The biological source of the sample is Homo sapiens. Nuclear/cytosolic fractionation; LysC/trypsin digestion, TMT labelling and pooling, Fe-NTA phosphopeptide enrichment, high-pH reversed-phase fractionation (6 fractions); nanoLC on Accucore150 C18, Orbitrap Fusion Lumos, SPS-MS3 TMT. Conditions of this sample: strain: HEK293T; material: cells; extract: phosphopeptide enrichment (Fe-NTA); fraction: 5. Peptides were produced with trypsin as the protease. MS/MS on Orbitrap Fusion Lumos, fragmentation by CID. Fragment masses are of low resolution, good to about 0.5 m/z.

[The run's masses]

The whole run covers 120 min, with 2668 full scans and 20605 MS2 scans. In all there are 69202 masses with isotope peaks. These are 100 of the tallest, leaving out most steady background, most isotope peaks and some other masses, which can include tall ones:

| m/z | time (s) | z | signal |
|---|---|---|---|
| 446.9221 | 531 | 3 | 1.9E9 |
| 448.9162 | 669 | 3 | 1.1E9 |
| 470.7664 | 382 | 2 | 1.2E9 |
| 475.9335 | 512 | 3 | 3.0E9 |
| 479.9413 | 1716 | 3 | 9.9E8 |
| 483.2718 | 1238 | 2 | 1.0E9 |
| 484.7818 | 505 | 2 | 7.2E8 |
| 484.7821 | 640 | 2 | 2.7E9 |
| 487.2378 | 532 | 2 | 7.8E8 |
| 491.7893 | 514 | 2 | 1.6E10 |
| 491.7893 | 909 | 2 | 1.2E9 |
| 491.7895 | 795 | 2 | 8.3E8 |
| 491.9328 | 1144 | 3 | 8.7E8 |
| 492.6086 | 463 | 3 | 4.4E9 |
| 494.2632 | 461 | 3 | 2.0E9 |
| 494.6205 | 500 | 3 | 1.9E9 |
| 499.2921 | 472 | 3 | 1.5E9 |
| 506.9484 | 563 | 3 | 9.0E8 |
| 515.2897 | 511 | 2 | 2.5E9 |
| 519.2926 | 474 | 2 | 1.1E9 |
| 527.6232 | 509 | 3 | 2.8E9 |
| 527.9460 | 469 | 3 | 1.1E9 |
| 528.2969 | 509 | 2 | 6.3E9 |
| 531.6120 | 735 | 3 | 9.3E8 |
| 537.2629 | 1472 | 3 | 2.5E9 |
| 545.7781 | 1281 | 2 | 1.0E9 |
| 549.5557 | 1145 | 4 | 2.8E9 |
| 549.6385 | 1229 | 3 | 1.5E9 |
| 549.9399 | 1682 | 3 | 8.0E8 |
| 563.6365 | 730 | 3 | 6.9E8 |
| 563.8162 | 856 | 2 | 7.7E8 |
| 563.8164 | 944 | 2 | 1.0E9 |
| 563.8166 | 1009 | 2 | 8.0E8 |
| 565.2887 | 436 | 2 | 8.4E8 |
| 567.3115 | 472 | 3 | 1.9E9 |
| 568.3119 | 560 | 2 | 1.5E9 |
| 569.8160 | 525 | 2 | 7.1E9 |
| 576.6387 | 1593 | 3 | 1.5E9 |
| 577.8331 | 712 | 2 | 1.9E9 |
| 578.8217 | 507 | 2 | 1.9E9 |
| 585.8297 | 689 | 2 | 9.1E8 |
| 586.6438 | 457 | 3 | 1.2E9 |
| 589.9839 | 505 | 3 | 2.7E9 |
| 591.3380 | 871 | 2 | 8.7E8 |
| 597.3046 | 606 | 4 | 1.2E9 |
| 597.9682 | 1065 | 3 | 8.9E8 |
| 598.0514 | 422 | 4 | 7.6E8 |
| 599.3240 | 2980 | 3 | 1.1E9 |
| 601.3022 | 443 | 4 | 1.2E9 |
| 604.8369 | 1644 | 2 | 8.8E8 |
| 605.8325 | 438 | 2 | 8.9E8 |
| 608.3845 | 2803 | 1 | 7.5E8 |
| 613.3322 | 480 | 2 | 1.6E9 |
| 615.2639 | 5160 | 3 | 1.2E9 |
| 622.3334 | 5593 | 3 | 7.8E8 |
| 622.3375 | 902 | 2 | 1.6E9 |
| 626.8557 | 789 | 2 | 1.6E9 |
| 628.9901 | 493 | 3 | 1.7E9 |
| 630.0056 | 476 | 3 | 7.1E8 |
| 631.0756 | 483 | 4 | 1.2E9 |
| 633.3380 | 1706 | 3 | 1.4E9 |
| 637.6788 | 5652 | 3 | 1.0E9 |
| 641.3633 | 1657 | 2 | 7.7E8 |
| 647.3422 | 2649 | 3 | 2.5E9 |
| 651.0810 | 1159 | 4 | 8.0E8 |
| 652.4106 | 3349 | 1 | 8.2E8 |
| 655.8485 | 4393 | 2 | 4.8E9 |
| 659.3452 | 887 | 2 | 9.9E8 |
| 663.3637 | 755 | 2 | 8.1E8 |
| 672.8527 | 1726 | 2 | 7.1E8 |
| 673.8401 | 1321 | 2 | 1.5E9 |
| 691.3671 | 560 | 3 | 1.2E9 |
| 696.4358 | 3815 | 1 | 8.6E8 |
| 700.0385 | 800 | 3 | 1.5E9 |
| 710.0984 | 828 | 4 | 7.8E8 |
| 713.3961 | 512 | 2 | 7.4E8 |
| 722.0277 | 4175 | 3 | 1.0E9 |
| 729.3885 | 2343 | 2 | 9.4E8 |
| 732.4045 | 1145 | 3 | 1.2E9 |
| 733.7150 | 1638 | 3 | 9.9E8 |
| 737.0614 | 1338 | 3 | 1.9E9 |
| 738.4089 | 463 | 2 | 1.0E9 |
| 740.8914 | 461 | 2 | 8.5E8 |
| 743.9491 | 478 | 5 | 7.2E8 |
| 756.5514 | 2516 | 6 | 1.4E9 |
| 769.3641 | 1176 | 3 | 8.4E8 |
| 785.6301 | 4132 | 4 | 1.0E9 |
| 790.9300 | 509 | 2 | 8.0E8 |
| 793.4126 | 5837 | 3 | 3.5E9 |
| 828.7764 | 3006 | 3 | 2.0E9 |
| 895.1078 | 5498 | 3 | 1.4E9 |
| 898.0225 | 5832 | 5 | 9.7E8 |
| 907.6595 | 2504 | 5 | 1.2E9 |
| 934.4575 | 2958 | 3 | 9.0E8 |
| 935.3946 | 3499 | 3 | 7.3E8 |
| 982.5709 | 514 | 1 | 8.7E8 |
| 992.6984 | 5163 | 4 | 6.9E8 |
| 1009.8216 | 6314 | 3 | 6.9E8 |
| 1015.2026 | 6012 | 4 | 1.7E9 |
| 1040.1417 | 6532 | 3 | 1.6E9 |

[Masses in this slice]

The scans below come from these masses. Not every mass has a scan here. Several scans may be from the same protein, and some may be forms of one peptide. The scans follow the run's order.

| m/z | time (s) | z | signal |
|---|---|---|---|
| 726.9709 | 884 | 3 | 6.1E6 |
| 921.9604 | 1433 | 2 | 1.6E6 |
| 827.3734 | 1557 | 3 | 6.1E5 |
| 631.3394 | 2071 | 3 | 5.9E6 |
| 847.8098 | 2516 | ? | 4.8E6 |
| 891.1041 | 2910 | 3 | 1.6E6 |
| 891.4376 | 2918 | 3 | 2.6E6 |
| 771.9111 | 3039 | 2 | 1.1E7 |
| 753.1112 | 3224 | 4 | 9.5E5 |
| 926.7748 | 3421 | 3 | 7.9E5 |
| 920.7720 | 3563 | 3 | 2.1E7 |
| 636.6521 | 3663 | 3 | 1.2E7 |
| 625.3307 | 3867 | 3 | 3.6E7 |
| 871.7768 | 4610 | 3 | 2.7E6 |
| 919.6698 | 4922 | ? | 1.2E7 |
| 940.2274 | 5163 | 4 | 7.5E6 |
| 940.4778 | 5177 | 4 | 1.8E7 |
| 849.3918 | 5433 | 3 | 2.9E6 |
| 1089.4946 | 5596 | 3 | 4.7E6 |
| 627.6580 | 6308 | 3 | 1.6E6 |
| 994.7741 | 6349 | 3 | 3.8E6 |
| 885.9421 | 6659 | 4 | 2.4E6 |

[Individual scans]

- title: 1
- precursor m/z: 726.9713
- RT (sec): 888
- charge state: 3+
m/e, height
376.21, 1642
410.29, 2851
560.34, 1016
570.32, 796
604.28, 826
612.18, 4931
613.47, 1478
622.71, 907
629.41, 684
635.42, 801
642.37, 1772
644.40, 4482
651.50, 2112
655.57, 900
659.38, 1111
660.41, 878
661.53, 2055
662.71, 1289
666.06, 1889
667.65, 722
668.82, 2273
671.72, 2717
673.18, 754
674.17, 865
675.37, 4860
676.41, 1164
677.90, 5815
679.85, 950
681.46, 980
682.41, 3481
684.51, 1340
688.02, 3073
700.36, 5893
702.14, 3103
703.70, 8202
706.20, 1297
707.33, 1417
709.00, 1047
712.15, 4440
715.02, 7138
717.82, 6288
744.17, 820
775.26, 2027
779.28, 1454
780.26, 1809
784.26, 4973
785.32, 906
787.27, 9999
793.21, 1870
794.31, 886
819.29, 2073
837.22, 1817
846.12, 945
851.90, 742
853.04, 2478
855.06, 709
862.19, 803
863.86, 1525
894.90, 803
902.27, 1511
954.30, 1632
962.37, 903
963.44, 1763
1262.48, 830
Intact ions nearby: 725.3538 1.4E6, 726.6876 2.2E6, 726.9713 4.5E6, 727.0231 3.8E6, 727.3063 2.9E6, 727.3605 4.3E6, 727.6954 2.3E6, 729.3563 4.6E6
Interpretation: no confident match

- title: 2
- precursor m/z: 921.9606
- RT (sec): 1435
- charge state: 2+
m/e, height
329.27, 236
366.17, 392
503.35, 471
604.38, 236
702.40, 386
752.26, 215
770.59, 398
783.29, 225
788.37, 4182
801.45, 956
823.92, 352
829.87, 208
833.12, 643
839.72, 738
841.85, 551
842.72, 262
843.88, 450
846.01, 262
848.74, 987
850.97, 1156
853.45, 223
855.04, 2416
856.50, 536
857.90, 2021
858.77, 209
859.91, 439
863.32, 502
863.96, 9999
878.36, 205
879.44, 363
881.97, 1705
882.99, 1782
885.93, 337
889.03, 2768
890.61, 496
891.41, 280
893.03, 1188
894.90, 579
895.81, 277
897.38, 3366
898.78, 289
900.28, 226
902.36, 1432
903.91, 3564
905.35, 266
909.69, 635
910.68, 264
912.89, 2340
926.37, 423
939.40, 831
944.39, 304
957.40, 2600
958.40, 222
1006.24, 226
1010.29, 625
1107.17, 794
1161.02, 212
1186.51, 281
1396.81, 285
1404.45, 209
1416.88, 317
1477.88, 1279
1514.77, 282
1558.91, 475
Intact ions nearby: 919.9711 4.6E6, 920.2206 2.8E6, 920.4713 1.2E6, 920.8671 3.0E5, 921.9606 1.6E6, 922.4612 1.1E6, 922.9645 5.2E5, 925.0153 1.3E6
Interpretation: (tmt)-VNGTTVSS(ph)PSTSLQR 0.80; alternatively (tmt)-VNGTTVS(ph)SPSTSLQR 0.15
From: Isoform 8 of Dystrophin (DMD, P11532-14) (or a close relative)
Fragment matches under the best match: {"b(1)": 329.27, "y(4)": 503.35, "y(5)": 604.38, "b(5)": 702.40, "y(7)": 788.37, "b(6)": 801.45, "parent-18(2+)": 912.89, "y(9)-98": 944.39, "b(8)-98": 957.40, "b(8)-98 M+1": 958.40, "y(14)-98": 1416.88, "y(14)": 1514.77}

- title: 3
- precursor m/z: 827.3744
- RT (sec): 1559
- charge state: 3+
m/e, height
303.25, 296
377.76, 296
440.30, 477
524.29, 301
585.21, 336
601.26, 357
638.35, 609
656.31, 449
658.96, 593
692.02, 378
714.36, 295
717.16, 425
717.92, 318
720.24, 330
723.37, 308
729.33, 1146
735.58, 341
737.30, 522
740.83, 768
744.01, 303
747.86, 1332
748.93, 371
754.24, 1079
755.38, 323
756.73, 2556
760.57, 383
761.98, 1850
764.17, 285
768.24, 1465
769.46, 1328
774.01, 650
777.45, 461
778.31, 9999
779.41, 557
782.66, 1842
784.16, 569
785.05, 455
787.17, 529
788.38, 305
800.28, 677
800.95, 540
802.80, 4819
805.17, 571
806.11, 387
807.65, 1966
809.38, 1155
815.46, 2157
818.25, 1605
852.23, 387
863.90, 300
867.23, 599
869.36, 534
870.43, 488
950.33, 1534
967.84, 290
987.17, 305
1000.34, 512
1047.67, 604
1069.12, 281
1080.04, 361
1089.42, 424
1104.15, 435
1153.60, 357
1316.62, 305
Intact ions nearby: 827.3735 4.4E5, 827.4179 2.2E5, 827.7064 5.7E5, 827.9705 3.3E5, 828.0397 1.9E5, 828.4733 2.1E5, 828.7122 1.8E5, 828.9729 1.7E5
Interpretation: (tmt)-NS(ph)QDITPVDNSMDSNIHQR 0.98
From: Neogenin (NEO1, Q92859)
Fragment matches: {"y(2)": 303.25, "y(3)": 440.30, "y(10)(2+)": 601.26, "b(4)-98": 656.31, "y(11)(2+)": 658.96, "b(11)(2+)": 740.83, "y(13)-18(2+)": 747.86, "y(6) or b(4)": 754.24, "y(13)(2+)": 756.73, "y(14)(2+)": 807.65, "b(5)": 867.23, "y(7)": 869.36, "b(6)-18": 950.33, "y(8)": 1000.34, "b(17)(2+)": 1089.42, "b(18)(2+)": 1153.60, "y(11)": 1316.62}

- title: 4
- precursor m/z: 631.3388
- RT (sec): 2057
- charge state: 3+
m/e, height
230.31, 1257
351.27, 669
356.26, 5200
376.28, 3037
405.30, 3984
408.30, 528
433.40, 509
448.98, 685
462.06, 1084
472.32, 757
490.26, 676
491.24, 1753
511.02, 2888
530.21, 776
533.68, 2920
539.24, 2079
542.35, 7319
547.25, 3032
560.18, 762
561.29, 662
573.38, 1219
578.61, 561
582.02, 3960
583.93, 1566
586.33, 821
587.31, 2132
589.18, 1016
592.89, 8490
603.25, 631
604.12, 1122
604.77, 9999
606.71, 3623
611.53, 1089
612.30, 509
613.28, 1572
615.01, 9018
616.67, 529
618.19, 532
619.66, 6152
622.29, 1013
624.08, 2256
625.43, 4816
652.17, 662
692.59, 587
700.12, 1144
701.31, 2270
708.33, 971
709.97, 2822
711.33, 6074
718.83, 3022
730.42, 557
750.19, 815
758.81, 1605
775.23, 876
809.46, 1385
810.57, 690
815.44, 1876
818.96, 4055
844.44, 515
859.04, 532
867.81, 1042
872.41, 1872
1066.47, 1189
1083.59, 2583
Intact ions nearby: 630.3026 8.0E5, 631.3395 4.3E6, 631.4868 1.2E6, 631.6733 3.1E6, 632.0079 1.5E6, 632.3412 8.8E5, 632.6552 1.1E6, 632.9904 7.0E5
Interpretation: (tmt)-LERT(ph)PNGPNIDK(tmt) 0.99
From: Heat shock protein 105 kDa (HSPH1, Q92598)
Fragment matches: {"b(4)-98(2+)": 356.26, "y(1)": 376.28, "y(5)(2+)": 408.30, "b(6)-98(2+)": 462.06, "b(2)": 472.32, "b(7)-98(2+)": 490.26, "y(2)": 491.24, "b(6)(2+)": 511.02, "b(7)-18(2+)": 530.21, "b(7)(2+) or b(8)-98(2+)": 539.24, "y(8)(2+)": 542.35, "y(9)-98(2+)": 583.93, "y(3)-18": 586.33, "parent-18(3+)": 625.43, "b(10)-98(2+)": 652.17, "b(10)-18(2+)": 692.59, "b(10)(2+) or y(4)-17": 701.31, "b(11)-98(2+)": 709.97, "y(10)(2+) or b(4)-98": 711.33, "b(11)(2+)": 758.81, "y(11)(2+)": 775.23, "b(4)": 809.46, "b(4) M+1": 810.57, "y(5)": 815.44, "y(6)": 872.41, "y(8)": 1083.59}

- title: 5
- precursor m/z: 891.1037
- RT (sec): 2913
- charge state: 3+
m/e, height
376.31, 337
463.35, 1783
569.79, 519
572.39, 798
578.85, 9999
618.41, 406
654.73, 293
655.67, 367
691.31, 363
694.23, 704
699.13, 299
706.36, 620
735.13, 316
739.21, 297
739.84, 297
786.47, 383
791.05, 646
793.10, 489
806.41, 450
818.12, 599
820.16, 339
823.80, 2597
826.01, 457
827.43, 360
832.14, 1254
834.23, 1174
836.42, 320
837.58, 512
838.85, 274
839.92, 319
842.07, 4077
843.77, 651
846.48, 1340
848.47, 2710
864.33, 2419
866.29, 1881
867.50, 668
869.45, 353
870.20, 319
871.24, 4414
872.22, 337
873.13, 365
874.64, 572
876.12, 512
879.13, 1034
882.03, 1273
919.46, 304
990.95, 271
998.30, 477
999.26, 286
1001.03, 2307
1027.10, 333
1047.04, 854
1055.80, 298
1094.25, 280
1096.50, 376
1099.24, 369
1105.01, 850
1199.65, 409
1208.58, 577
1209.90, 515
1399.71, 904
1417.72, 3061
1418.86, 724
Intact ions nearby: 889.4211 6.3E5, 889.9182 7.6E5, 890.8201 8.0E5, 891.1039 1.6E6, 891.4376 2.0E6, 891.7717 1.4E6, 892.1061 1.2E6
Interpretation: (tmt)-EAFEQPQTSST(ph)PPRDLDSK(tmt) 0.45; alternatively (tmt)-EAFEQPQTSS(ph)TPPRDLDSK(tmt) 0.20; alternatively (tmt)-EAFEQPQTS(ph)STPPRDLDSK(tmt) 0.20; alternatively (tmt)-EAFEQPQT(ph)SSTPPRDLDSK(tmt) 0.10
From: Dual specificity mitogen-activated protein kinase kinase 6 (MAP2K6, P52564)
Fragment matches under the best match: {"y(1)": 376.31, "y(2)": 463.35, "y(8)(2+)": 578.85, "y(4)": 691.31, "b(4)": 706.36, "b(5)": 834.23, "b(13)-18(2+)": 846.48, "y(13)(2+)": 871.24, "y(14)(2+)": 919.46, "b(15)(2+)": 990.95, "b(17)(2+)": 1105.01, "b(11)-98": 1417.72, "b(11)-98 M+1": 1418.86}

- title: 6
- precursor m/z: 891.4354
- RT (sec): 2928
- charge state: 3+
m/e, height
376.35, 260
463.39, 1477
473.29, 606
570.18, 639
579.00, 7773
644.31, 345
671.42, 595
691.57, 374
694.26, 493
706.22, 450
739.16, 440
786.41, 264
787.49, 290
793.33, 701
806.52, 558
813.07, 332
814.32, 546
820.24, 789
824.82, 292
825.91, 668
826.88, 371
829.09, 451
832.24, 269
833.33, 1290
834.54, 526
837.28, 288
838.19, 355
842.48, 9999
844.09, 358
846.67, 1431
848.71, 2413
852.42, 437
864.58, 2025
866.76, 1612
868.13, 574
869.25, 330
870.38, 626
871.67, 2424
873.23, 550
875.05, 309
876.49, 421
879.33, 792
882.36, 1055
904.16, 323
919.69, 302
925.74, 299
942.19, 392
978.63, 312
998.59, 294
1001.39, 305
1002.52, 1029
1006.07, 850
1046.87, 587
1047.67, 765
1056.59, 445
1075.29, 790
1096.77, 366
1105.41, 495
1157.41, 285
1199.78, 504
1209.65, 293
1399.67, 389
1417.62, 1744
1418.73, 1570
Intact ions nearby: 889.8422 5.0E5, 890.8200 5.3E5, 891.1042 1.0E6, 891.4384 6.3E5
Interpretation: (tmt)-EAFEQPQTSST(ph)PPRDLDSK(tmt) as its M+1 isotope 0.30; alternatively (tmt)-EAFEQPQTSS(ph)TPPRDLDSK(tmt) as its M+1 isotope 0.15; alternatively (tmt)-EAFEQPQTS(ph)STPPRDLDSK(tmt) as its M+1 isotope 0.15; alternatively (tmt)-EAFEQPQT(ph)SSTPPRDLDSK(tmt) as its M+1 isotope 0.10; alternatively none of these 0.30
From: Dual specificity mitogen-activated protein kinase kinase 6 (MAP2K6, P52564), if the peptide is right
Fragment matches under the best match: {"y(1)": 376.35, "y(2)": 463.39, "y(8)(2+)": 579.00, "y(4)": 691.57, "b(4)": 706.22, "b(13)-18(2+)": 846.67, "y(14)(2+)": 919.69, "b(15)-98(2+)": 942.19, "b(16)-98(2+)": 998.59, "b(16)(2+)": 1047.67, "b(11)-98": 1417.62, "b(11)-98 M+1": 1418.73}

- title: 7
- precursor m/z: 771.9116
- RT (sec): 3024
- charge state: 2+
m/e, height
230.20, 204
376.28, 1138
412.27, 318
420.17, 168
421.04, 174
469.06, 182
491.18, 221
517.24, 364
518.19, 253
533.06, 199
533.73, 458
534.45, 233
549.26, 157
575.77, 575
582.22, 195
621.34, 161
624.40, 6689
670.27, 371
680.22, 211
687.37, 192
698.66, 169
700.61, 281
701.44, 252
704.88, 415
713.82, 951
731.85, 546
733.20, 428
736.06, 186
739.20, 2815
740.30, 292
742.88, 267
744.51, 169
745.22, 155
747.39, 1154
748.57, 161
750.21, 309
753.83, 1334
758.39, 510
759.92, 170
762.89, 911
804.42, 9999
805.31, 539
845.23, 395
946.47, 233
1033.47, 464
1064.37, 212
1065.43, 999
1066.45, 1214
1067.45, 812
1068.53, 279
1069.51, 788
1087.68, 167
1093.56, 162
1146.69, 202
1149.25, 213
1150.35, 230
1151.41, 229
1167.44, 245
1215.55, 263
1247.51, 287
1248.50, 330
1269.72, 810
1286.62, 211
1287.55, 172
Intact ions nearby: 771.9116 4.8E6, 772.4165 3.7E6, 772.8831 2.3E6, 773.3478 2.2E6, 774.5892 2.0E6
Interpretation: (tmt)-S(ph)ISTSGPLDK(tmt) 0.90
From: C-myc promoter-binding protein (DENND4A, Q7Z401)
Fragment matches: {"y(1)": 376.28, "b(2)-98": 412.27, "y(2)": 491.18, "y(8)(2+)": 517.24, "a(4)": 670.27, "b(4)-18": 680.22, "b(5)-98": 687.37, "y(5)": 758.39, "parent-18(2+)": 762.89, "y(7)": 946.47, "y(8)": 1033.47, "b(9)-98": 1069.51, "y(9)": 1146.69, "b(9)": 1167.44}

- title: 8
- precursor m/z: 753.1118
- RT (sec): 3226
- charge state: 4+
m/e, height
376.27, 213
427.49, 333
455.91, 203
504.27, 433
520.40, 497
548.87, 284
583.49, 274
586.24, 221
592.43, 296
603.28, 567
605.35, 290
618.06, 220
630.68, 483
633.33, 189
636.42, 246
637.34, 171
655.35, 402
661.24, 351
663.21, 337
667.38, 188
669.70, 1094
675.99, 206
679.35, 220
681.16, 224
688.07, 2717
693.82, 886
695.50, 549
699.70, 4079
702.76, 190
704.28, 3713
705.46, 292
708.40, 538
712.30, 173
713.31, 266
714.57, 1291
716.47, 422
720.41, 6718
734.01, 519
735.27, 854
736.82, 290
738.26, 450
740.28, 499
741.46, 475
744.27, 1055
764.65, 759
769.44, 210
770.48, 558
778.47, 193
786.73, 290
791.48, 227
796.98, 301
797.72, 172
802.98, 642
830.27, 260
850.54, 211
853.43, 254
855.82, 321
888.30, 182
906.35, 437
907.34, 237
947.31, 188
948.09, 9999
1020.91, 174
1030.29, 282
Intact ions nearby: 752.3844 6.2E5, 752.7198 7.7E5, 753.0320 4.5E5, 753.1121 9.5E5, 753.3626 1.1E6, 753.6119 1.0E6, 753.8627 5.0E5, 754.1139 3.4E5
Interpretation: (tmt)-LMELHGEGSS(ph)SGK(tmt)AT(ph)GDETGAK(tmt) 0.25; alternatively (tmt)-LMELHGEGSS(ph)S(ph)GK(tmt)ATGDETGAK(tmt) 0.20; alternatively (tmt)-LMELHGEGS(ph)SSGK(tmt)AT(ph)GDETGAK(tmt) 0.15; alternatively (tmt)-LMELHGEGSSS(ph)GK(tmt)AT(ph)GDETGAK(tmt) 0.15; alternatively none of these 0.25
From: Small ribosomal subunit protein eS1 (RPS3A, P61247), if the peptide is right
Fragment matches under the best match: {"y(1)": 376.27, "y(3)": 504.27, "b(3)": 603.28, "y(4)": 605.35, "b(5)": 853.43, "y(7)": 906.35, "y(7) M+1": 907.34}

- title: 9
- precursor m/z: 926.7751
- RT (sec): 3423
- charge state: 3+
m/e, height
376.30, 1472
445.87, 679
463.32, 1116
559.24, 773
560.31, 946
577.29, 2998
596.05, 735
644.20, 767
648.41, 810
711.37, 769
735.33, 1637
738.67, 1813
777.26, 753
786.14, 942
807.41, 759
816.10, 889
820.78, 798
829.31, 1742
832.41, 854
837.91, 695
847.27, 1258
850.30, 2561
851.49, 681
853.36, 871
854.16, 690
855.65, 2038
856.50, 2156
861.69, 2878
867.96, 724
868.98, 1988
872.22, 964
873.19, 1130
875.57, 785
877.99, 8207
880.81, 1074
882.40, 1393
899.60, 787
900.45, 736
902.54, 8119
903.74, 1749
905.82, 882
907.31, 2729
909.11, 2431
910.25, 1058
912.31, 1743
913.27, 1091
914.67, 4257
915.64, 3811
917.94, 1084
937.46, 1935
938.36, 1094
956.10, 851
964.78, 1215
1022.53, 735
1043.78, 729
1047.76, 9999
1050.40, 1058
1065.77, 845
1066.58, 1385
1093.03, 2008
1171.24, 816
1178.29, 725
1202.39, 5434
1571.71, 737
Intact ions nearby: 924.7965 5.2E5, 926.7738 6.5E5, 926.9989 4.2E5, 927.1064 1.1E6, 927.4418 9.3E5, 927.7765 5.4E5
Interpretation: (tmt)-TPSESNS(ph)PSSSSLSALSDSANSK(tmt) 0.40; alternatively (tmt)-TPSES(ph)NSPSSSSLSALSDSANSK(tmt) 0.15; alternatively (tmt)-T(ph)PSESNSPSSSSLSALSDSANSK(tmt) 0.10; alternatively (tmt)-TPS(ph)ESNSPSSSSLSALSDSANSK(tmt) 0.05; alternatively none of these 0.30
From: Zinc finger protein 827 (ZNF827, Q17R98), if the peptide is right
Fragment matches under the best match: {"y(1)": 376.30, "y(2)": 463.32, "y(3)-18": 559.24, "y(3)-17": 560.31, "y(3)": 577.29, "b(4)": 644.20, "y(4)": 648.41, "y(5)": 735.33, "b(13)(2+)": 786.14, "b(15)-98(2+)": 816.10, "b(14)(2+)": 829.31, "y(6)-18": 832.41, "y(6)": 850.30, "y(6) M+1": 851.49, "y(7)": 937.46, "y(7) M+1": 938.36, "b(17)-18(2+)": 956.10, "b(17)(2+)": 964.78, "b(18)(2+)": 1022.53, "y(8)": 1050.40, "b(22)(2+)": 1202.39}

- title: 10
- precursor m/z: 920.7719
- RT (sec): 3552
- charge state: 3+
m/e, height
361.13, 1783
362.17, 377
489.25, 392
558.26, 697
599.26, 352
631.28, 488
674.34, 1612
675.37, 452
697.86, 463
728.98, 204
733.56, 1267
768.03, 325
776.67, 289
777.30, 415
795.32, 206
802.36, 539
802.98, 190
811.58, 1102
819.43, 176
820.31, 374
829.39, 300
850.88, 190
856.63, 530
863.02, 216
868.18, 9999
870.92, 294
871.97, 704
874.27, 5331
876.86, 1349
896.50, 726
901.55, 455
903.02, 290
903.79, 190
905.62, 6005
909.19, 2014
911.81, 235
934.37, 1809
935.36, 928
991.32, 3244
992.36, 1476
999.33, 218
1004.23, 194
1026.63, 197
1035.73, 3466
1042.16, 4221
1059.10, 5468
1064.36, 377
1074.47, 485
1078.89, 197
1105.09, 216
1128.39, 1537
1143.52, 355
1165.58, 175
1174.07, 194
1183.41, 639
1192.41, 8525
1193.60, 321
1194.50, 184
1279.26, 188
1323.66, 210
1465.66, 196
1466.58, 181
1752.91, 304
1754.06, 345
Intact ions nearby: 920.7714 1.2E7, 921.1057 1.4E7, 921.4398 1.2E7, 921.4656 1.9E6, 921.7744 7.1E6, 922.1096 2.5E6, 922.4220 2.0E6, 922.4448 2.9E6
Interpretation: (tmt)-IDDGTVNGRGC(cam)S(ph)PGESASGGLSK(tmt) as its M+1 isotope 0.10; alternatively (tmt)-IDDGT(ph)VNGRGC(cam)SPGESASGGLSK(tmt) as its M+1 isotope 0.10; alternatively (tmt)-IDDGT(ph)VN(deam)GRGC(cam)SPGESASGGLSK(tmt) 0.10; alternatively none of these 0.70
From: BCL11 transcription factor A (BCL11A, Q9H165), if the peptide is right
Fragment matches under the best match: {"y(3)-18": 558.26, "y(6)": 777.30, "y(15)-18(2+)": 870.92, "b(18)(2+)": 1035.73, "b(22)-98(2+)": 1143.52, "b(22)(2+)": 1192.41}

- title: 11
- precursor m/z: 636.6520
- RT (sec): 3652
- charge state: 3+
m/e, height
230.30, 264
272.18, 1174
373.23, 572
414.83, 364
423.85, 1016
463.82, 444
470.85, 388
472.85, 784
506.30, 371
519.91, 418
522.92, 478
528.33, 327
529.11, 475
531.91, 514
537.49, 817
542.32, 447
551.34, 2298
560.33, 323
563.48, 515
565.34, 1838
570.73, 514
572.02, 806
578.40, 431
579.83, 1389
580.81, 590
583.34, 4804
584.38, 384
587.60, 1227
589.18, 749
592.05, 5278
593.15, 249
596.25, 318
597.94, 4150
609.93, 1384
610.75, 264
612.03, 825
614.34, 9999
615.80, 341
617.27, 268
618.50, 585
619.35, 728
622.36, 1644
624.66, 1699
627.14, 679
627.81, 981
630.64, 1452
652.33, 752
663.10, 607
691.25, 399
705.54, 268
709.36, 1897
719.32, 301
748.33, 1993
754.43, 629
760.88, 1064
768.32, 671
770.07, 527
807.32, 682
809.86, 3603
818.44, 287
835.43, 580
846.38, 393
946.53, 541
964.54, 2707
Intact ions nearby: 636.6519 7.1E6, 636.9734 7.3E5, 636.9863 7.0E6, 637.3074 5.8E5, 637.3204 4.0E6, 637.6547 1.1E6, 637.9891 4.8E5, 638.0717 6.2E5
Interpretation: (tmt)-IYLESEHGS(ph)PLTPR 0.99
From: BCL11 transcription factor A (BCL11A, Q9H165)
Fragment matches: {"y(2)": 272.18, "y(3)": 373.23, "y(8)-98(2+)": 423.85, "y(8)(2+)": 472.85, "b(2)": 506.30, "y(10)-98(2+)": 531.91, "y(9)(2+)": 537.49, "b(7)(2+)": 551.34, "y(5)-18": 565.34, "b(8)(2+)": 579.83, "y(5)": 583.34, "y(5) M+1": 584.38, "y(11)-98(2+)": 596.25, "b(9)-98(2+)": 614.34, "b(3)": 619.35, "parent-18(3+)": 630.64, "y(6)-98": 652.33, "y(7)-98": 709.36, "b(11)-98(2+)": 719.32, "b(4)": 748.33, "b(12)-98(2+)": 770.07, "y(7)": 807.32, "b(12)-18(2+)": 809.86, "b(5)": 835.43, "y(8)-98": 846.38, "b(6)-18": 946.53, "b(6)": 964.54}

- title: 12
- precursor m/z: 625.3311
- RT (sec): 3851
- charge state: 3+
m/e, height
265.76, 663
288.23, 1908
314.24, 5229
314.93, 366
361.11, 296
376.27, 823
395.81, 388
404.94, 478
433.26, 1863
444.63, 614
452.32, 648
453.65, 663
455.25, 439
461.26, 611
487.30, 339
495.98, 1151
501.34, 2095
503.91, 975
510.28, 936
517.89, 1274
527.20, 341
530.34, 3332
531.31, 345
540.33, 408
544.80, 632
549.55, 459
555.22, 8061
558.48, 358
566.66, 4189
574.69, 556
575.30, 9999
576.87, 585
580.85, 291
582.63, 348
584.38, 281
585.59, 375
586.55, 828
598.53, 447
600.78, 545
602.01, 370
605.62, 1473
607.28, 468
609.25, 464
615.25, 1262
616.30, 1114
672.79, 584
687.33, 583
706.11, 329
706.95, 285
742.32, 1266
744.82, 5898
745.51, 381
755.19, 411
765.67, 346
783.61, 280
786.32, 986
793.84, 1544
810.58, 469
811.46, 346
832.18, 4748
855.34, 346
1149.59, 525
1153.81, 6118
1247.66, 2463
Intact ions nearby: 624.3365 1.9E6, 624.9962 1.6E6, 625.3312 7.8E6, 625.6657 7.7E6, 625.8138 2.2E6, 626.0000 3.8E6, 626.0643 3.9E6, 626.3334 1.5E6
Interpretation: (tmt)-VGS(ph)EHSLLDPPGK(tmt) 0.70; alternatively (tmt)-VGSEHS(ph)LLDPPGK(tmt) 0.25
From: Erbin (ERBIN, Q96RT1)
Fragment matches under the best match: {"y(3)(2+)": 265.76, "y(4)(2+)": 314.24, "b(5)-98(2+)": 361.11, "y(1)": 376.27, "b(6)-98(2+)": 404.94, "y(2)": 433.26, "b(6)(2+)": 453.65, "b(3)-98": 455.25, "b(7)-98(2+)": 461.26, "b(7)-18(2+)": 501.34, "b(7)(2+)": 510.28, "b(8)-98(2+)": 517.89, "y(3)": 530.34, "y(3) M+1": 531.31, "b(8)(2+)": 566.66, "b(9)-98(2+)": 575.30, "b(4)-98": 584.38, "b(9)-18(2+)": 615.25, "y(5)": 742.32, "y(11)(2+)": 744.82, "b(9)-98": 1149.59, "b(9)": 1247.66}

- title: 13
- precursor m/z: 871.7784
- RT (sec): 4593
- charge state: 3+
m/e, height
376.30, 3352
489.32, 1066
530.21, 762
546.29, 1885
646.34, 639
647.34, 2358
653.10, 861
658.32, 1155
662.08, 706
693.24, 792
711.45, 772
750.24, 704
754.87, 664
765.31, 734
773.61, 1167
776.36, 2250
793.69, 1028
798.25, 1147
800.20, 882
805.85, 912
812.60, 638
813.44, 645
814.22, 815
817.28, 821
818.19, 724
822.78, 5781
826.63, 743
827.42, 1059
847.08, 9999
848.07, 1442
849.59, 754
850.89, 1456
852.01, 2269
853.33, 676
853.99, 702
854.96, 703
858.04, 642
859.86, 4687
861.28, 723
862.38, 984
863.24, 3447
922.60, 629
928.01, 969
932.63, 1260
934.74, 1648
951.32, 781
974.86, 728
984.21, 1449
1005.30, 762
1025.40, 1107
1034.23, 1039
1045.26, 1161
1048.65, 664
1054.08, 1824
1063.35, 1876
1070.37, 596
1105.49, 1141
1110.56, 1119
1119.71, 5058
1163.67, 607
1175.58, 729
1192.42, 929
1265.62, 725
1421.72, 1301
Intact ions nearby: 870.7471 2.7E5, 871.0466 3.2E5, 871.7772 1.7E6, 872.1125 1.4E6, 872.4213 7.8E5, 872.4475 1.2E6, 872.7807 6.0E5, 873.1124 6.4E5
Interpretation: (tmt)-QS(ph)PAGISLGSDVSGNSAETGLK(tmt) 0.98
From: AP-4 complex subunit epsilon-1 (AP4E1, Q9UPM8)
Fragment matches: {"y(1)": 376.30, "y(2)": 489.32, "y(3)": 546.29, "y(11)(2+)": 646.34, "y(4)": 647.34, "b(4)": 693.24, "b(12)(2+)": 711.45, "b(5)": 750.24, "b(13)(2+)": 754.87, "b(6)-98": 765.31, "y(5)": 776.36, "y(6)": 847.08, "y(6) M+1": 848.07, "b(6)": 863.24, "y(17)(2+)": 932.63, "b(18)-98(2+) or y(7)": 934.74, "b(18)-18(2+)": 974.86, "b(18)(2+)": 984.21, "b(19)-18(2+)": 1025.40, "b(19)(2+)": 1034.23, "y(20)(2+)": 1045.26, "y(8)": 1048.65, "b(20)-18(2+)": 1054.08, "b(8)": 1063.35, "b(21)-98(2+)": 1070.37, "y(9)": 1105.49, "b(21)-18(2+)": 1110.56, "b(21)(2+)": 1119.71, "y(10)-17": 1175.58, "y(10)": 1192.42, "b(12)": 1421.72}

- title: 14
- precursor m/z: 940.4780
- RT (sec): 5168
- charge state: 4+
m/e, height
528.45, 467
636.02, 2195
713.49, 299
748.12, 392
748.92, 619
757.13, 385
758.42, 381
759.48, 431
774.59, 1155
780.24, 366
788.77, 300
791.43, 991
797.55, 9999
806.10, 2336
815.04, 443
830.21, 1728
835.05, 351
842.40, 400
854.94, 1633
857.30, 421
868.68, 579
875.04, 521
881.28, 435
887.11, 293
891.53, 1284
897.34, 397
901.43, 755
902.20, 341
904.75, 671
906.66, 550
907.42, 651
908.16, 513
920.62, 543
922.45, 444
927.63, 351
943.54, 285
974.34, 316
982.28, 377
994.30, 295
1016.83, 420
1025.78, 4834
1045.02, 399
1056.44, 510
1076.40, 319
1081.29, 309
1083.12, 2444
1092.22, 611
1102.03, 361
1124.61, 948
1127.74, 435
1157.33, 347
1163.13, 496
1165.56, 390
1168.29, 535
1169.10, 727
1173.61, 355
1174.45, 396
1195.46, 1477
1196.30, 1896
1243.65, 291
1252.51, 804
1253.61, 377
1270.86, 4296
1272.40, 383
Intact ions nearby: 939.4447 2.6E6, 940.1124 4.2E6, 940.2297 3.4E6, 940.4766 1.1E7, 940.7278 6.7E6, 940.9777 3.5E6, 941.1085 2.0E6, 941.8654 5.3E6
Interpretation: (tmt)-QVASSQLLTPAERPGGLDDRS(ph)PPGSSETVELVR as its M+1 isotope 0.80; alternatively none of these 0.20
From: BCL-6 corepressor-like protein 1 (BCORL1, Q5H9F3), if the peptide is right
Fragment matches: {"b(3)": 528.45, "y(12)(2+)": 636.02, "b(20)(3+)": 774.59, "y(14)(2+) or b(21)-98(3+)": 797.55, "b(13)(2+) or y(15)-98(2+)": 806.10, "y(15)(2+) or b(14)(2+)": 854.94, "b(7)": 943.54, "b(18)(2+) or y(19)(2+)": 1025.78, "b(19)(2+)": 1083.12, "b(30)(3+)": 1124.61, "y(11)": 1173.61, "b(32)(3+) or b(21)-98(2+)": 1195.46, "y(12)": 1270.86}

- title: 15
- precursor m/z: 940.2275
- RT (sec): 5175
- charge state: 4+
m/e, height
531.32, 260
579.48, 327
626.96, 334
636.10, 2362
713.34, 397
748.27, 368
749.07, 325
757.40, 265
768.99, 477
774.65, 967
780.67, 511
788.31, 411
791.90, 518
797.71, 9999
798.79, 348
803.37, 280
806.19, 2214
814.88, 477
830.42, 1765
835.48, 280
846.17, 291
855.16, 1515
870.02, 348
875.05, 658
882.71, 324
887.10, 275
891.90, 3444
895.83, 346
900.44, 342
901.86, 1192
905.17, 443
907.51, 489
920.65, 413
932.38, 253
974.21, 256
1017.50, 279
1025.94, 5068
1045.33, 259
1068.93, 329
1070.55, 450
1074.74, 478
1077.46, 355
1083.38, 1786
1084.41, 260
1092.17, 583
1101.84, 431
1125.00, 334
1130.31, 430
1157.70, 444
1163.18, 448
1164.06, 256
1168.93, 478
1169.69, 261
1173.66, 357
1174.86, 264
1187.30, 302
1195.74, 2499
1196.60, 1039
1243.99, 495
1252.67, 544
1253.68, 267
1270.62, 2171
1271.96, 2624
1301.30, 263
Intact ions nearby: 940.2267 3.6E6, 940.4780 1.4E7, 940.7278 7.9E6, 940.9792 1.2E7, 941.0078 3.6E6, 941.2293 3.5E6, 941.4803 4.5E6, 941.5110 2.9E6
Interpretation: (tmt)-QVASSQLLTPAERPGGLDDRS(ph)PPGSSETVELVR 0.95
From: BCL-6 corepressor-like protein 1 (BCORL1, Q5H9F3)
Fragment matches: {"y(12)(2+)": 636.10, "b(20)(3+)": 774.65, "b(21)-98(3+) or y(14)(2+)": 797.71, "b(13)(2+) or y(15)-98(2+)": 806.19, "b(6)": 830.42, "y(25)(3+)": 901.86, "y(8)": 932.38, "y(19)(2+) or b(18)(2+)": 1025.94, "b(19)(2+)": 1083.38, "b(9)": 1157.70, "y(11)": 1173.66, "b(21)-98(2+)": 1195.74, "y(12)": 1270.62, "y(24)(2+)": 1301.30}

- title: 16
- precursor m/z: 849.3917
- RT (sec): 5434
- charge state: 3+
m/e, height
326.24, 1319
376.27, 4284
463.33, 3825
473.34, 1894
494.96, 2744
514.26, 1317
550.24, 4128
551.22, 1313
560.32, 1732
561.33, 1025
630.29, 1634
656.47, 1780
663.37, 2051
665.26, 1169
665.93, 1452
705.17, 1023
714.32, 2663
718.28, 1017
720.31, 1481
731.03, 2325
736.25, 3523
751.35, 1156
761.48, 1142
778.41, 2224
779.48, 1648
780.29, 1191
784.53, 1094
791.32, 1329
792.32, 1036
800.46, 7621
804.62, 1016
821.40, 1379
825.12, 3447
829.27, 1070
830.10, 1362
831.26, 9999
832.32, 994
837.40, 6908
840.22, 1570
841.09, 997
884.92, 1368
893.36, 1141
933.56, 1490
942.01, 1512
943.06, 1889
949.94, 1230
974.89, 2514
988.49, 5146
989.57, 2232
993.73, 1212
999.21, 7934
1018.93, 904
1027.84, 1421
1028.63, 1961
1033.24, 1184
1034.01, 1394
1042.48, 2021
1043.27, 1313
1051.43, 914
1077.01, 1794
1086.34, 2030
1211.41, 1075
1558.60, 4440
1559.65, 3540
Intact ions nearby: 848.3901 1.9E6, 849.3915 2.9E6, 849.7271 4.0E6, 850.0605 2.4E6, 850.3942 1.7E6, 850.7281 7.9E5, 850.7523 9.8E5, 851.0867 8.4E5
Interpretation: (tmt)-EMAS(ph)PPEC(cam)SEMPLDLSSK(tmt) 0.99
From: BCL-6 corepressor-like protein 1 (BCORL1, Q5H9F3)
Fragment matches: {"y(1)": 376.27, "y(2)": 463.33, "y(7)(2+)": 494.96, "y(3)": 550.24, "y(3) M+1": 551.22, "y(8)(2+)": 560.32, "b(4)-98": 630.29, "y(4)": 663.37, "b(10)-98(2+)": 665.26, "b(10)(2+)": 714.32, "b(11)-98(2+)": 731.03, "y(5)-17": 761.48, "y(5)": 778.41, "b(5)": 825.12, "b(13)(2+)": 884.92, "b(14)-98(2+)": 893.36, "b(14)-18(2+)": 933.56, "b(15)-98(2+)": 949.94, "y(7)": 988.49, "y(7) M+1": 989.57, "y(15)(2+) or b(16)-98(2+)": 993.73, "b(15)(2+)": 999.21, "b(16)(2+)": 1042.48, "b(7)": 1051.43, "b(17)-18(2+)": 1077.01, "b(8)": 1211.41, "b(11)": 1558.60, "b(11) M+1": 1559.65}

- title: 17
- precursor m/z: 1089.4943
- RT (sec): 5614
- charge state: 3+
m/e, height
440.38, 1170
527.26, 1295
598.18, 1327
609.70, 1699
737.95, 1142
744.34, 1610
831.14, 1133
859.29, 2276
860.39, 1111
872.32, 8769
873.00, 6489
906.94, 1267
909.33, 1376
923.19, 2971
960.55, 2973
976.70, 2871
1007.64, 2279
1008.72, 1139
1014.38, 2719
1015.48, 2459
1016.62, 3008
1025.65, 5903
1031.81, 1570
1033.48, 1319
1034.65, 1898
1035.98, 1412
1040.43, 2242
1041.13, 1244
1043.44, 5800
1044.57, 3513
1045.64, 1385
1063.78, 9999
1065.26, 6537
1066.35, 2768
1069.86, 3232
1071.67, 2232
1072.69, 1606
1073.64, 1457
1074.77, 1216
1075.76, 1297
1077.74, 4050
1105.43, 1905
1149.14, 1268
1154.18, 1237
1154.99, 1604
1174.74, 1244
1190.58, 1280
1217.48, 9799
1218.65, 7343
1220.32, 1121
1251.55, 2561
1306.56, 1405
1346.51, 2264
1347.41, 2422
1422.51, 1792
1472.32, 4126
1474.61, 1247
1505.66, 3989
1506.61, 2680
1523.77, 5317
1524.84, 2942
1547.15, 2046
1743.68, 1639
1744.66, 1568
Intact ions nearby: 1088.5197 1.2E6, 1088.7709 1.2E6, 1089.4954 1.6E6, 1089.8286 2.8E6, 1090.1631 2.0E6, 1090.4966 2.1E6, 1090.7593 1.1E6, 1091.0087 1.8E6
Interpretation: (tmt)-AIGSGESET(ph)PPSTPTAQEPSSSGGFEFFR 0.55; alternatively (tmt)-AIGSGES(ph)ETPPSTPTAQEPSSSGGFEFFR 0.20; alternatively none of these 0.25
From: Guanine nucleotide exchange factor subunit RIC1 (RIC1, Q4ADV7), if the peptide is right
Fragment matches under the best match: {"y(4)": 598.18, "y(13)(2+)": 737.95, "b(6)": 744.34, "y(7)": 859.29, "y(7) M+1": 860.39, "y(16)(2+)": 872.32, "y(17)(2+)": 923.19, "b(8)": 960.55, "b(18)-98(2+)": 976.70, "b(18)-18(2+)": 1016.62, "b(18)(2+)": 1025.65, "y(9)": 1033.48, "b(9)-98": 1043.44, "b(9)-98 M+1": 1044.57, "y(20)(2+)": 1063.78, "b(19)-18(2+)": 1065.26, "y(21)(2+)": 1154.18, "y(11)": 1217.48, "y(12)": 1346.51, "b(12)": 1422.51, "y(13)": 1474.61, "b(13)-18": 1505.66, "b(13)-18 M+1": 1506.61, "b(13)": 1523.77, "b(13) M+1": 1524.84, "b(28)(2+)": 1547.15, "y(16)": 1743.68, "y(16) M+1": 1744.66}

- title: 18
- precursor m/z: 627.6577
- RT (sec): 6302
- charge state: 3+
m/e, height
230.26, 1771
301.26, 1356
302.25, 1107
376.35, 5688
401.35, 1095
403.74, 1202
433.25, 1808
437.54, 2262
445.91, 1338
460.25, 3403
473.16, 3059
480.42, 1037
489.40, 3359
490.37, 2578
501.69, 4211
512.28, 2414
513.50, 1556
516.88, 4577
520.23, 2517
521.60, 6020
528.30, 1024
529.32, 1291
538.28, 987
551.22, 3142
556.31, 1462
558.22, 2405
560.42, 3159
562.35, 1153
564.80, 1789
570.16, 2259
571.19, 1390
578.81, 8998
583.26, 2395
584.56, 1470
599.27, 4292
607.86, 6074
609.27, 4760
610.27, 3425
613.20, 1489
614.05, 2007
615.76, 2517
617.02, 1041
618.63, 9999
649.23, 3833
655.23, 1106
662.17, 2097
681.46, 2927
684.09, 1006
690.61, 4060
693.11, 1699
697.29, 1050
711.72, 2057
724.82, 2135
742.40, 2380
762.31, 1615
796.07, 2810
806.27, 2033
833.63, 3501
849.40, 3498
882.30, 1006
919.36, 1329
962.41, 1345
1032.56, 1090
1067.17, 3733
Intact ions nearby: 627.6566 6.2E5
Interpretation: (tmt)-S(ph)PAQILISLESEER 0.90
From: Isoform 8 of Dystrophin (DMD, P11532-14) (or a close relative)
Fragment matches: {"y(3)": 433.25, "b(7)(2+)": 516.88, "y(4)": 520.23, "y(9)(2+)": 538.28, "b(8)(2+)": 560.42, "b(9)-18(2+)": 607.86, "b(9)(2+)": 617.02, "y(5)": 649.23, "b(10)(2+)": 681.46, "b(11)(2+)": 724.82, "y(6)": 762.31, "b(5)": 806.27, "y(7)": 849.40, "b(6)": 919.36, "y(8)": 962.41, "b(7)": 1032.56}

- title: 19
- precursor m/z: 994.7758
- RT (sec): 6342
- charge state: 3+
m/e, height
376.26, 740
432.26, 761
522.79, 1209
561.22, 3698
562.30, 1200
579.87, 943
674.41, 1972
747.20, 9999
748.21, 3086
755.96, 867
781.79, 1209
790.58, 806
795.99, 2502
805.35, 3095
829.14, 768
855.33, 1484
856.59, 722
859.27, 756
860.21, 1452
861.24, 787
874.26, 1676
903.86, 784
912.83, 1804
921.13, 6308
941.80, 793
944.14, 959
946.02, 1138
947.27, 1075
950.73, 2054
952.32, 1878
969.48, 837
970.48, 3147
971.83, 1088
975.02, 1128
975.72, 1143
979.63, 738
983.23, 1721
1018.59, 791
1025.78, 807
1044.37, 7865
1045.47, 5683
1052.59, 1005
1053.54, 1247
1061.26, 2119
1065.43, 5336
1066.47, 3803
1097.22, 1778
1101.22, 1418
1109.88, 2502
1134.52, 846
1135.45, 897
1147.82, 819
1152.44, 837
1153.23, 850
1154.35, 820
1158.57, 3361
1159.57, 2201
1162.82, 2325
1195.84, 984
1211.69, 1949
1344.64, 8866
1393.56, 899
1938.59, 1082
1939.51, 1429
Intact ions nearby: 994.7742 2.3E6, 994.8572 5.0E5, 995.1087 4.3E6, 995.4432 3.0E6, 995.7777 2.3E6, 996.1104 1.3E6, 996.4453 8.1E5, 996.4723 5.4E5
Interpretation: (tmt)-TEDVMFISDNES(ph)FNPSLWEEQR 0.85; alternatively (tmt)-TEDVMFIS(ph)DNESFNPSLWEEQR 0.15
From: Erbin (ERBIN, Q96RT1)
Fragment matches under the best match: {"y(8)(2+)": 522.79, "y(4)": 561.22, "y(4) M+1": 562.30, "y(9)(2+)": 579.87, "b(4)": 674.41, "y(5)": 747.20, "y(5) M+1": 748.21, "b(11)(2+)": 755.96, "b(12)-98(2+)": 790.58, "b(5)": 805.35, "y(6)": 860.21, "y(6) M+1": 861.24, "b(13)-18(2+)": 903.86, "b(13)(2+)": 912.83, "b(14)-98(2+)": 921.13, "y(7)": 947.27, "b(6)": 952.32, "b(15)-98(2+)": 969.48, "b(15)(2+)": 1018.59, "y(8)": 1044.37, "y(8) M+1": 1045.47, "b(7)": 1065.43, "b(7) M+1": 1066.47, "b(8)-18": 1134.52, "b(8)": 1152.44, "y(9)": 1158.57, "y(9) M+1": 1159.57, "b(18)-98(2+)": 1162.82, "b(18)(2+)": 1211.69, "b(14)": 1938.59, "b(14) M+1": 1939.51}

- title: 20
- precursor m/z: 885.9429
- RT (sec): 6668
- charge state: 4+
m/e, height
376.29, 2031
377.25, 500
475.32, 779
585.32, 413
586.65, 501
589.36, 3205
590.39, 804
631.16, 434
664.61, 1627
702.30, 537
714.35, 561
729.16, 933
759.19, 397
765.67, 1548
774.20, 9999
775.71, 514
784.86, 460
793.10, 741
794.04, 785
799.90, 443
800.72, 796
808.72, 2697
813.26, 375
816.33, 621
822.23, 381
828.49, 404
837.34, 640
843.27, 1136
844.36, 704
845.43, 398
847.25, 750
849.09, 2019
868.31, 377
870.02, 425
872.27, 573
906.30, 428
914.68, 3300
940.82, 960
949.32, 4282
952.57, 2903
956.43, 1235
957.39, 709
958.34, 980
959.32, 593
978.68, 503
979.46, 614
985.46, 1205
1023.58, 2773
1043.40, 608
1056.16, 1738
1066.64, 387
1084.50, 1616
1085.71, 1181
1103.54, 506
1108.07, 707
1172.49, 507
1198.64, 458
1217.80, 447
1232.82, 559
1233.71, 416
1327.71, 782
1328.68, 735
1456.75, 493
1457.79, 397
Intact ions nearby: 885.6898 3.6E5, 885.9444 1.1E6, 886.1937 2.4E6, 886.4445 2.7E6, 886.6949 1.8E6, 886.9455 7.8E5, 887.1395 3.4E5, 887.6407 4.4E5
Interpretation: (tmt)-IEIEELQNEEEELS(ph)PPLMEYNINVK(tmt) 0.98
From: E3 ubiquitin-protein ligase DZIP3 (DZIP3, Q86Y13)
Fragment matches: {"y(1)": 376.29, "y(1) M+1": 377.25, "y(2)": 475.32, "b(3)": 585.32, "y(3)": 589.36, "y(3) M+1": 590.39, "b(9)(2+)": 664.61, "b(4)": 714.35, "y(11)(2+)": 774.20, "y(12)-98(2+)": 808.72, "b(12)-18(2+) or y(12)-17(2+)": 849.09, "b(13)(2+)": 914.68, "b(14)-98(2+)": 949.32, "b(6)": 956.43, "b(6) M+1": 957.39, "y(14)(2+)": 978.68, "y(6)": 979.46, "b(7)-18": 1066.64, "b(7)": 1084.50, "b(8)": 1198.64, "b(19)-98(2+)": 1232.82, "b(9)": 1327.71, "b(9) M+1": 1328.68, "b(10)": 1456.75, "b(10) M+1": 1457.79}

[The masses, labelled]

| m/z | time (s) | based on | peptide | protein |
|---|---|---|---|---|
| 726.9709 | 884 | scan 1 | unassigned | - |
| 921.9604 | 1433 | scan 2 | (tmt)-VNGTTVSS(ph)PSTSLQR (site uncertain) | DMD (or a close relative) |
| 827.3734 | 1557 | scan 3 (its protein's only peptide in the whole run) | (tmt)-NS(ph)QDITPVDNSMDSNIHQR | NEO1 (rests on one peptide) |
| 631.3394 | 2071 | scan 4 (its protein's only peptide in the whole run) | (tmt)-LERT(ph)PNGPNIDK(tmt) | HSPH1 (rests on one peptide) |
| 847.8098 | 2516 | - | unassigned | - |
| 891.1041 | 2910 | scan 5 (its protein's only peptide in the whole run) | (tmt)-EAFEQPQTSST(ph)PPRDLDSK(tmt) (site uncertain) | MAP2K6 (rests on one peptide) |
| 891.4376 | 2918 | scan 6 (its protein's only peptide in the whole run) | (tmt)-EAFEQPQTSST(ph)PPRDLDSK(tmt) as its M+1 isotope (only a guess) | MAP2K6, if the peptide is right (rests on one peptide) |
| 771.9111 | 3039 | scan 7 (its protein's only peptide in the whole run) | (tmt)-S(ph)ISTSGPLDK(tmt) | DENND4A (rests on one peptide) |
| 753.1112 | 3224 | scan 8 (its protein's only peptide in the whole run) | (tmt)-LMELHGEGSS(ph)SGK(tmt)AT(ph)GDETGAK(tmt) (only a guess) | RPS3A, if the peptide is right (rests on one peptide) |
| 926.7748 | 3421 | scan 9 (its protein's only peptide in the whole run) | (tmt)-TPSESNS(ph)PSSSSLSALSDSANSK(tmt) (only a guess) | ZNF827, if the peptide is right (rests on one peptide) |
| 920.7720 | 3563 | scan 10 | (tmt)-IDDGTVNGRGC(cam)S(ph)PGESASGGLSK(tmt) as its M+1 isotope (only a guess) | BCL11A, if the peptide is right |
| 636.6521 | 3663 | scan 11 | (tmt)-IYLESEHGS(ph)PLTPR | BCL11A |
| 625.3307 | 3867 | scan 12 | (tmt)-VGS(ph)EHSLLDPPGK(tmt) (site uncertain) | ERBIN |
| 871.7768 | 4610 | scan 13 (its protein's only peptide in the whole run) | (tmt)-QS(ph)PAGISLGSDVSGNSAETGLK(tmt) | AP4E1 (rests on one peptide) |
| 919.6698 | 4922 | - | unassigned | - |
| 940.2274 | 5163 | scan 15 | (tmt)-QVASSQLLTPAERPGGLDDRS(ph)PPGSSETVELVR | BCORL1 |
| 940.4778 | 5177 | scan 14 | (tmt)-QVASSQLLTPAERPGGLDDRS(ph)PPGSSETVELVR as its M+1 isotope (uncertain) | BCORL1, if the peptide is right |
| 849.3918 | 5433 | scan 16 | (tmt)-EMAS(ph)PPEC(cam)SEMPLDLSSK(tmt) | BCORL1 |
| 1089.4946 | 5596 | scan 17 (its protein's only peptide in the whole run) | (tmt)-AIGSGESET(ph)PPSTPTAQEPSSSGGFEFFR (uncertain) | RIC1, if the peptide is right (rests on one peptide) |
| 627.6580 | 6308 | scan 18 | (tmt)-S(ph)PAQILISLESEER | DMD (or a close relative) |
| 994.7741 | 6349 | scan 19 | (tmt)-TEDVMFISDNES(ph)FNPSLWEEQR (site uncertain) | ERBIN |
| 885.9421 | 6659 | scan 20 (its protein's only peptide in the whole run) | (tmt)-IEIEELQNEEEELS(ph)PPLMEYNINVK(tmt) | DZIP3 (rests on one peptide) |

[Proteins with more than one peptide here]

- Scans 2 and 18: 2 peptides of Isoform 8 of Dystrophin (DMD, P11532-14). These scans cover residues 1030-1043 and 1146-1160 of its 1243 residues. Each could also come from a close relative.
- Scans 12 and 19: 2 peptides of Erbin (ERBIN, Q96RT1). These scans cover residues 433-454 and 1177-1189 of its 1412 residues.
- Scans 15 and 16: 2 peptides of BCL-6 corepressor-like protein 1 (BCORL1, Q5H9F3). These scans cover residues 610-627 and 1733-1765 of its 1785 residues. Scan 14 may belong here too.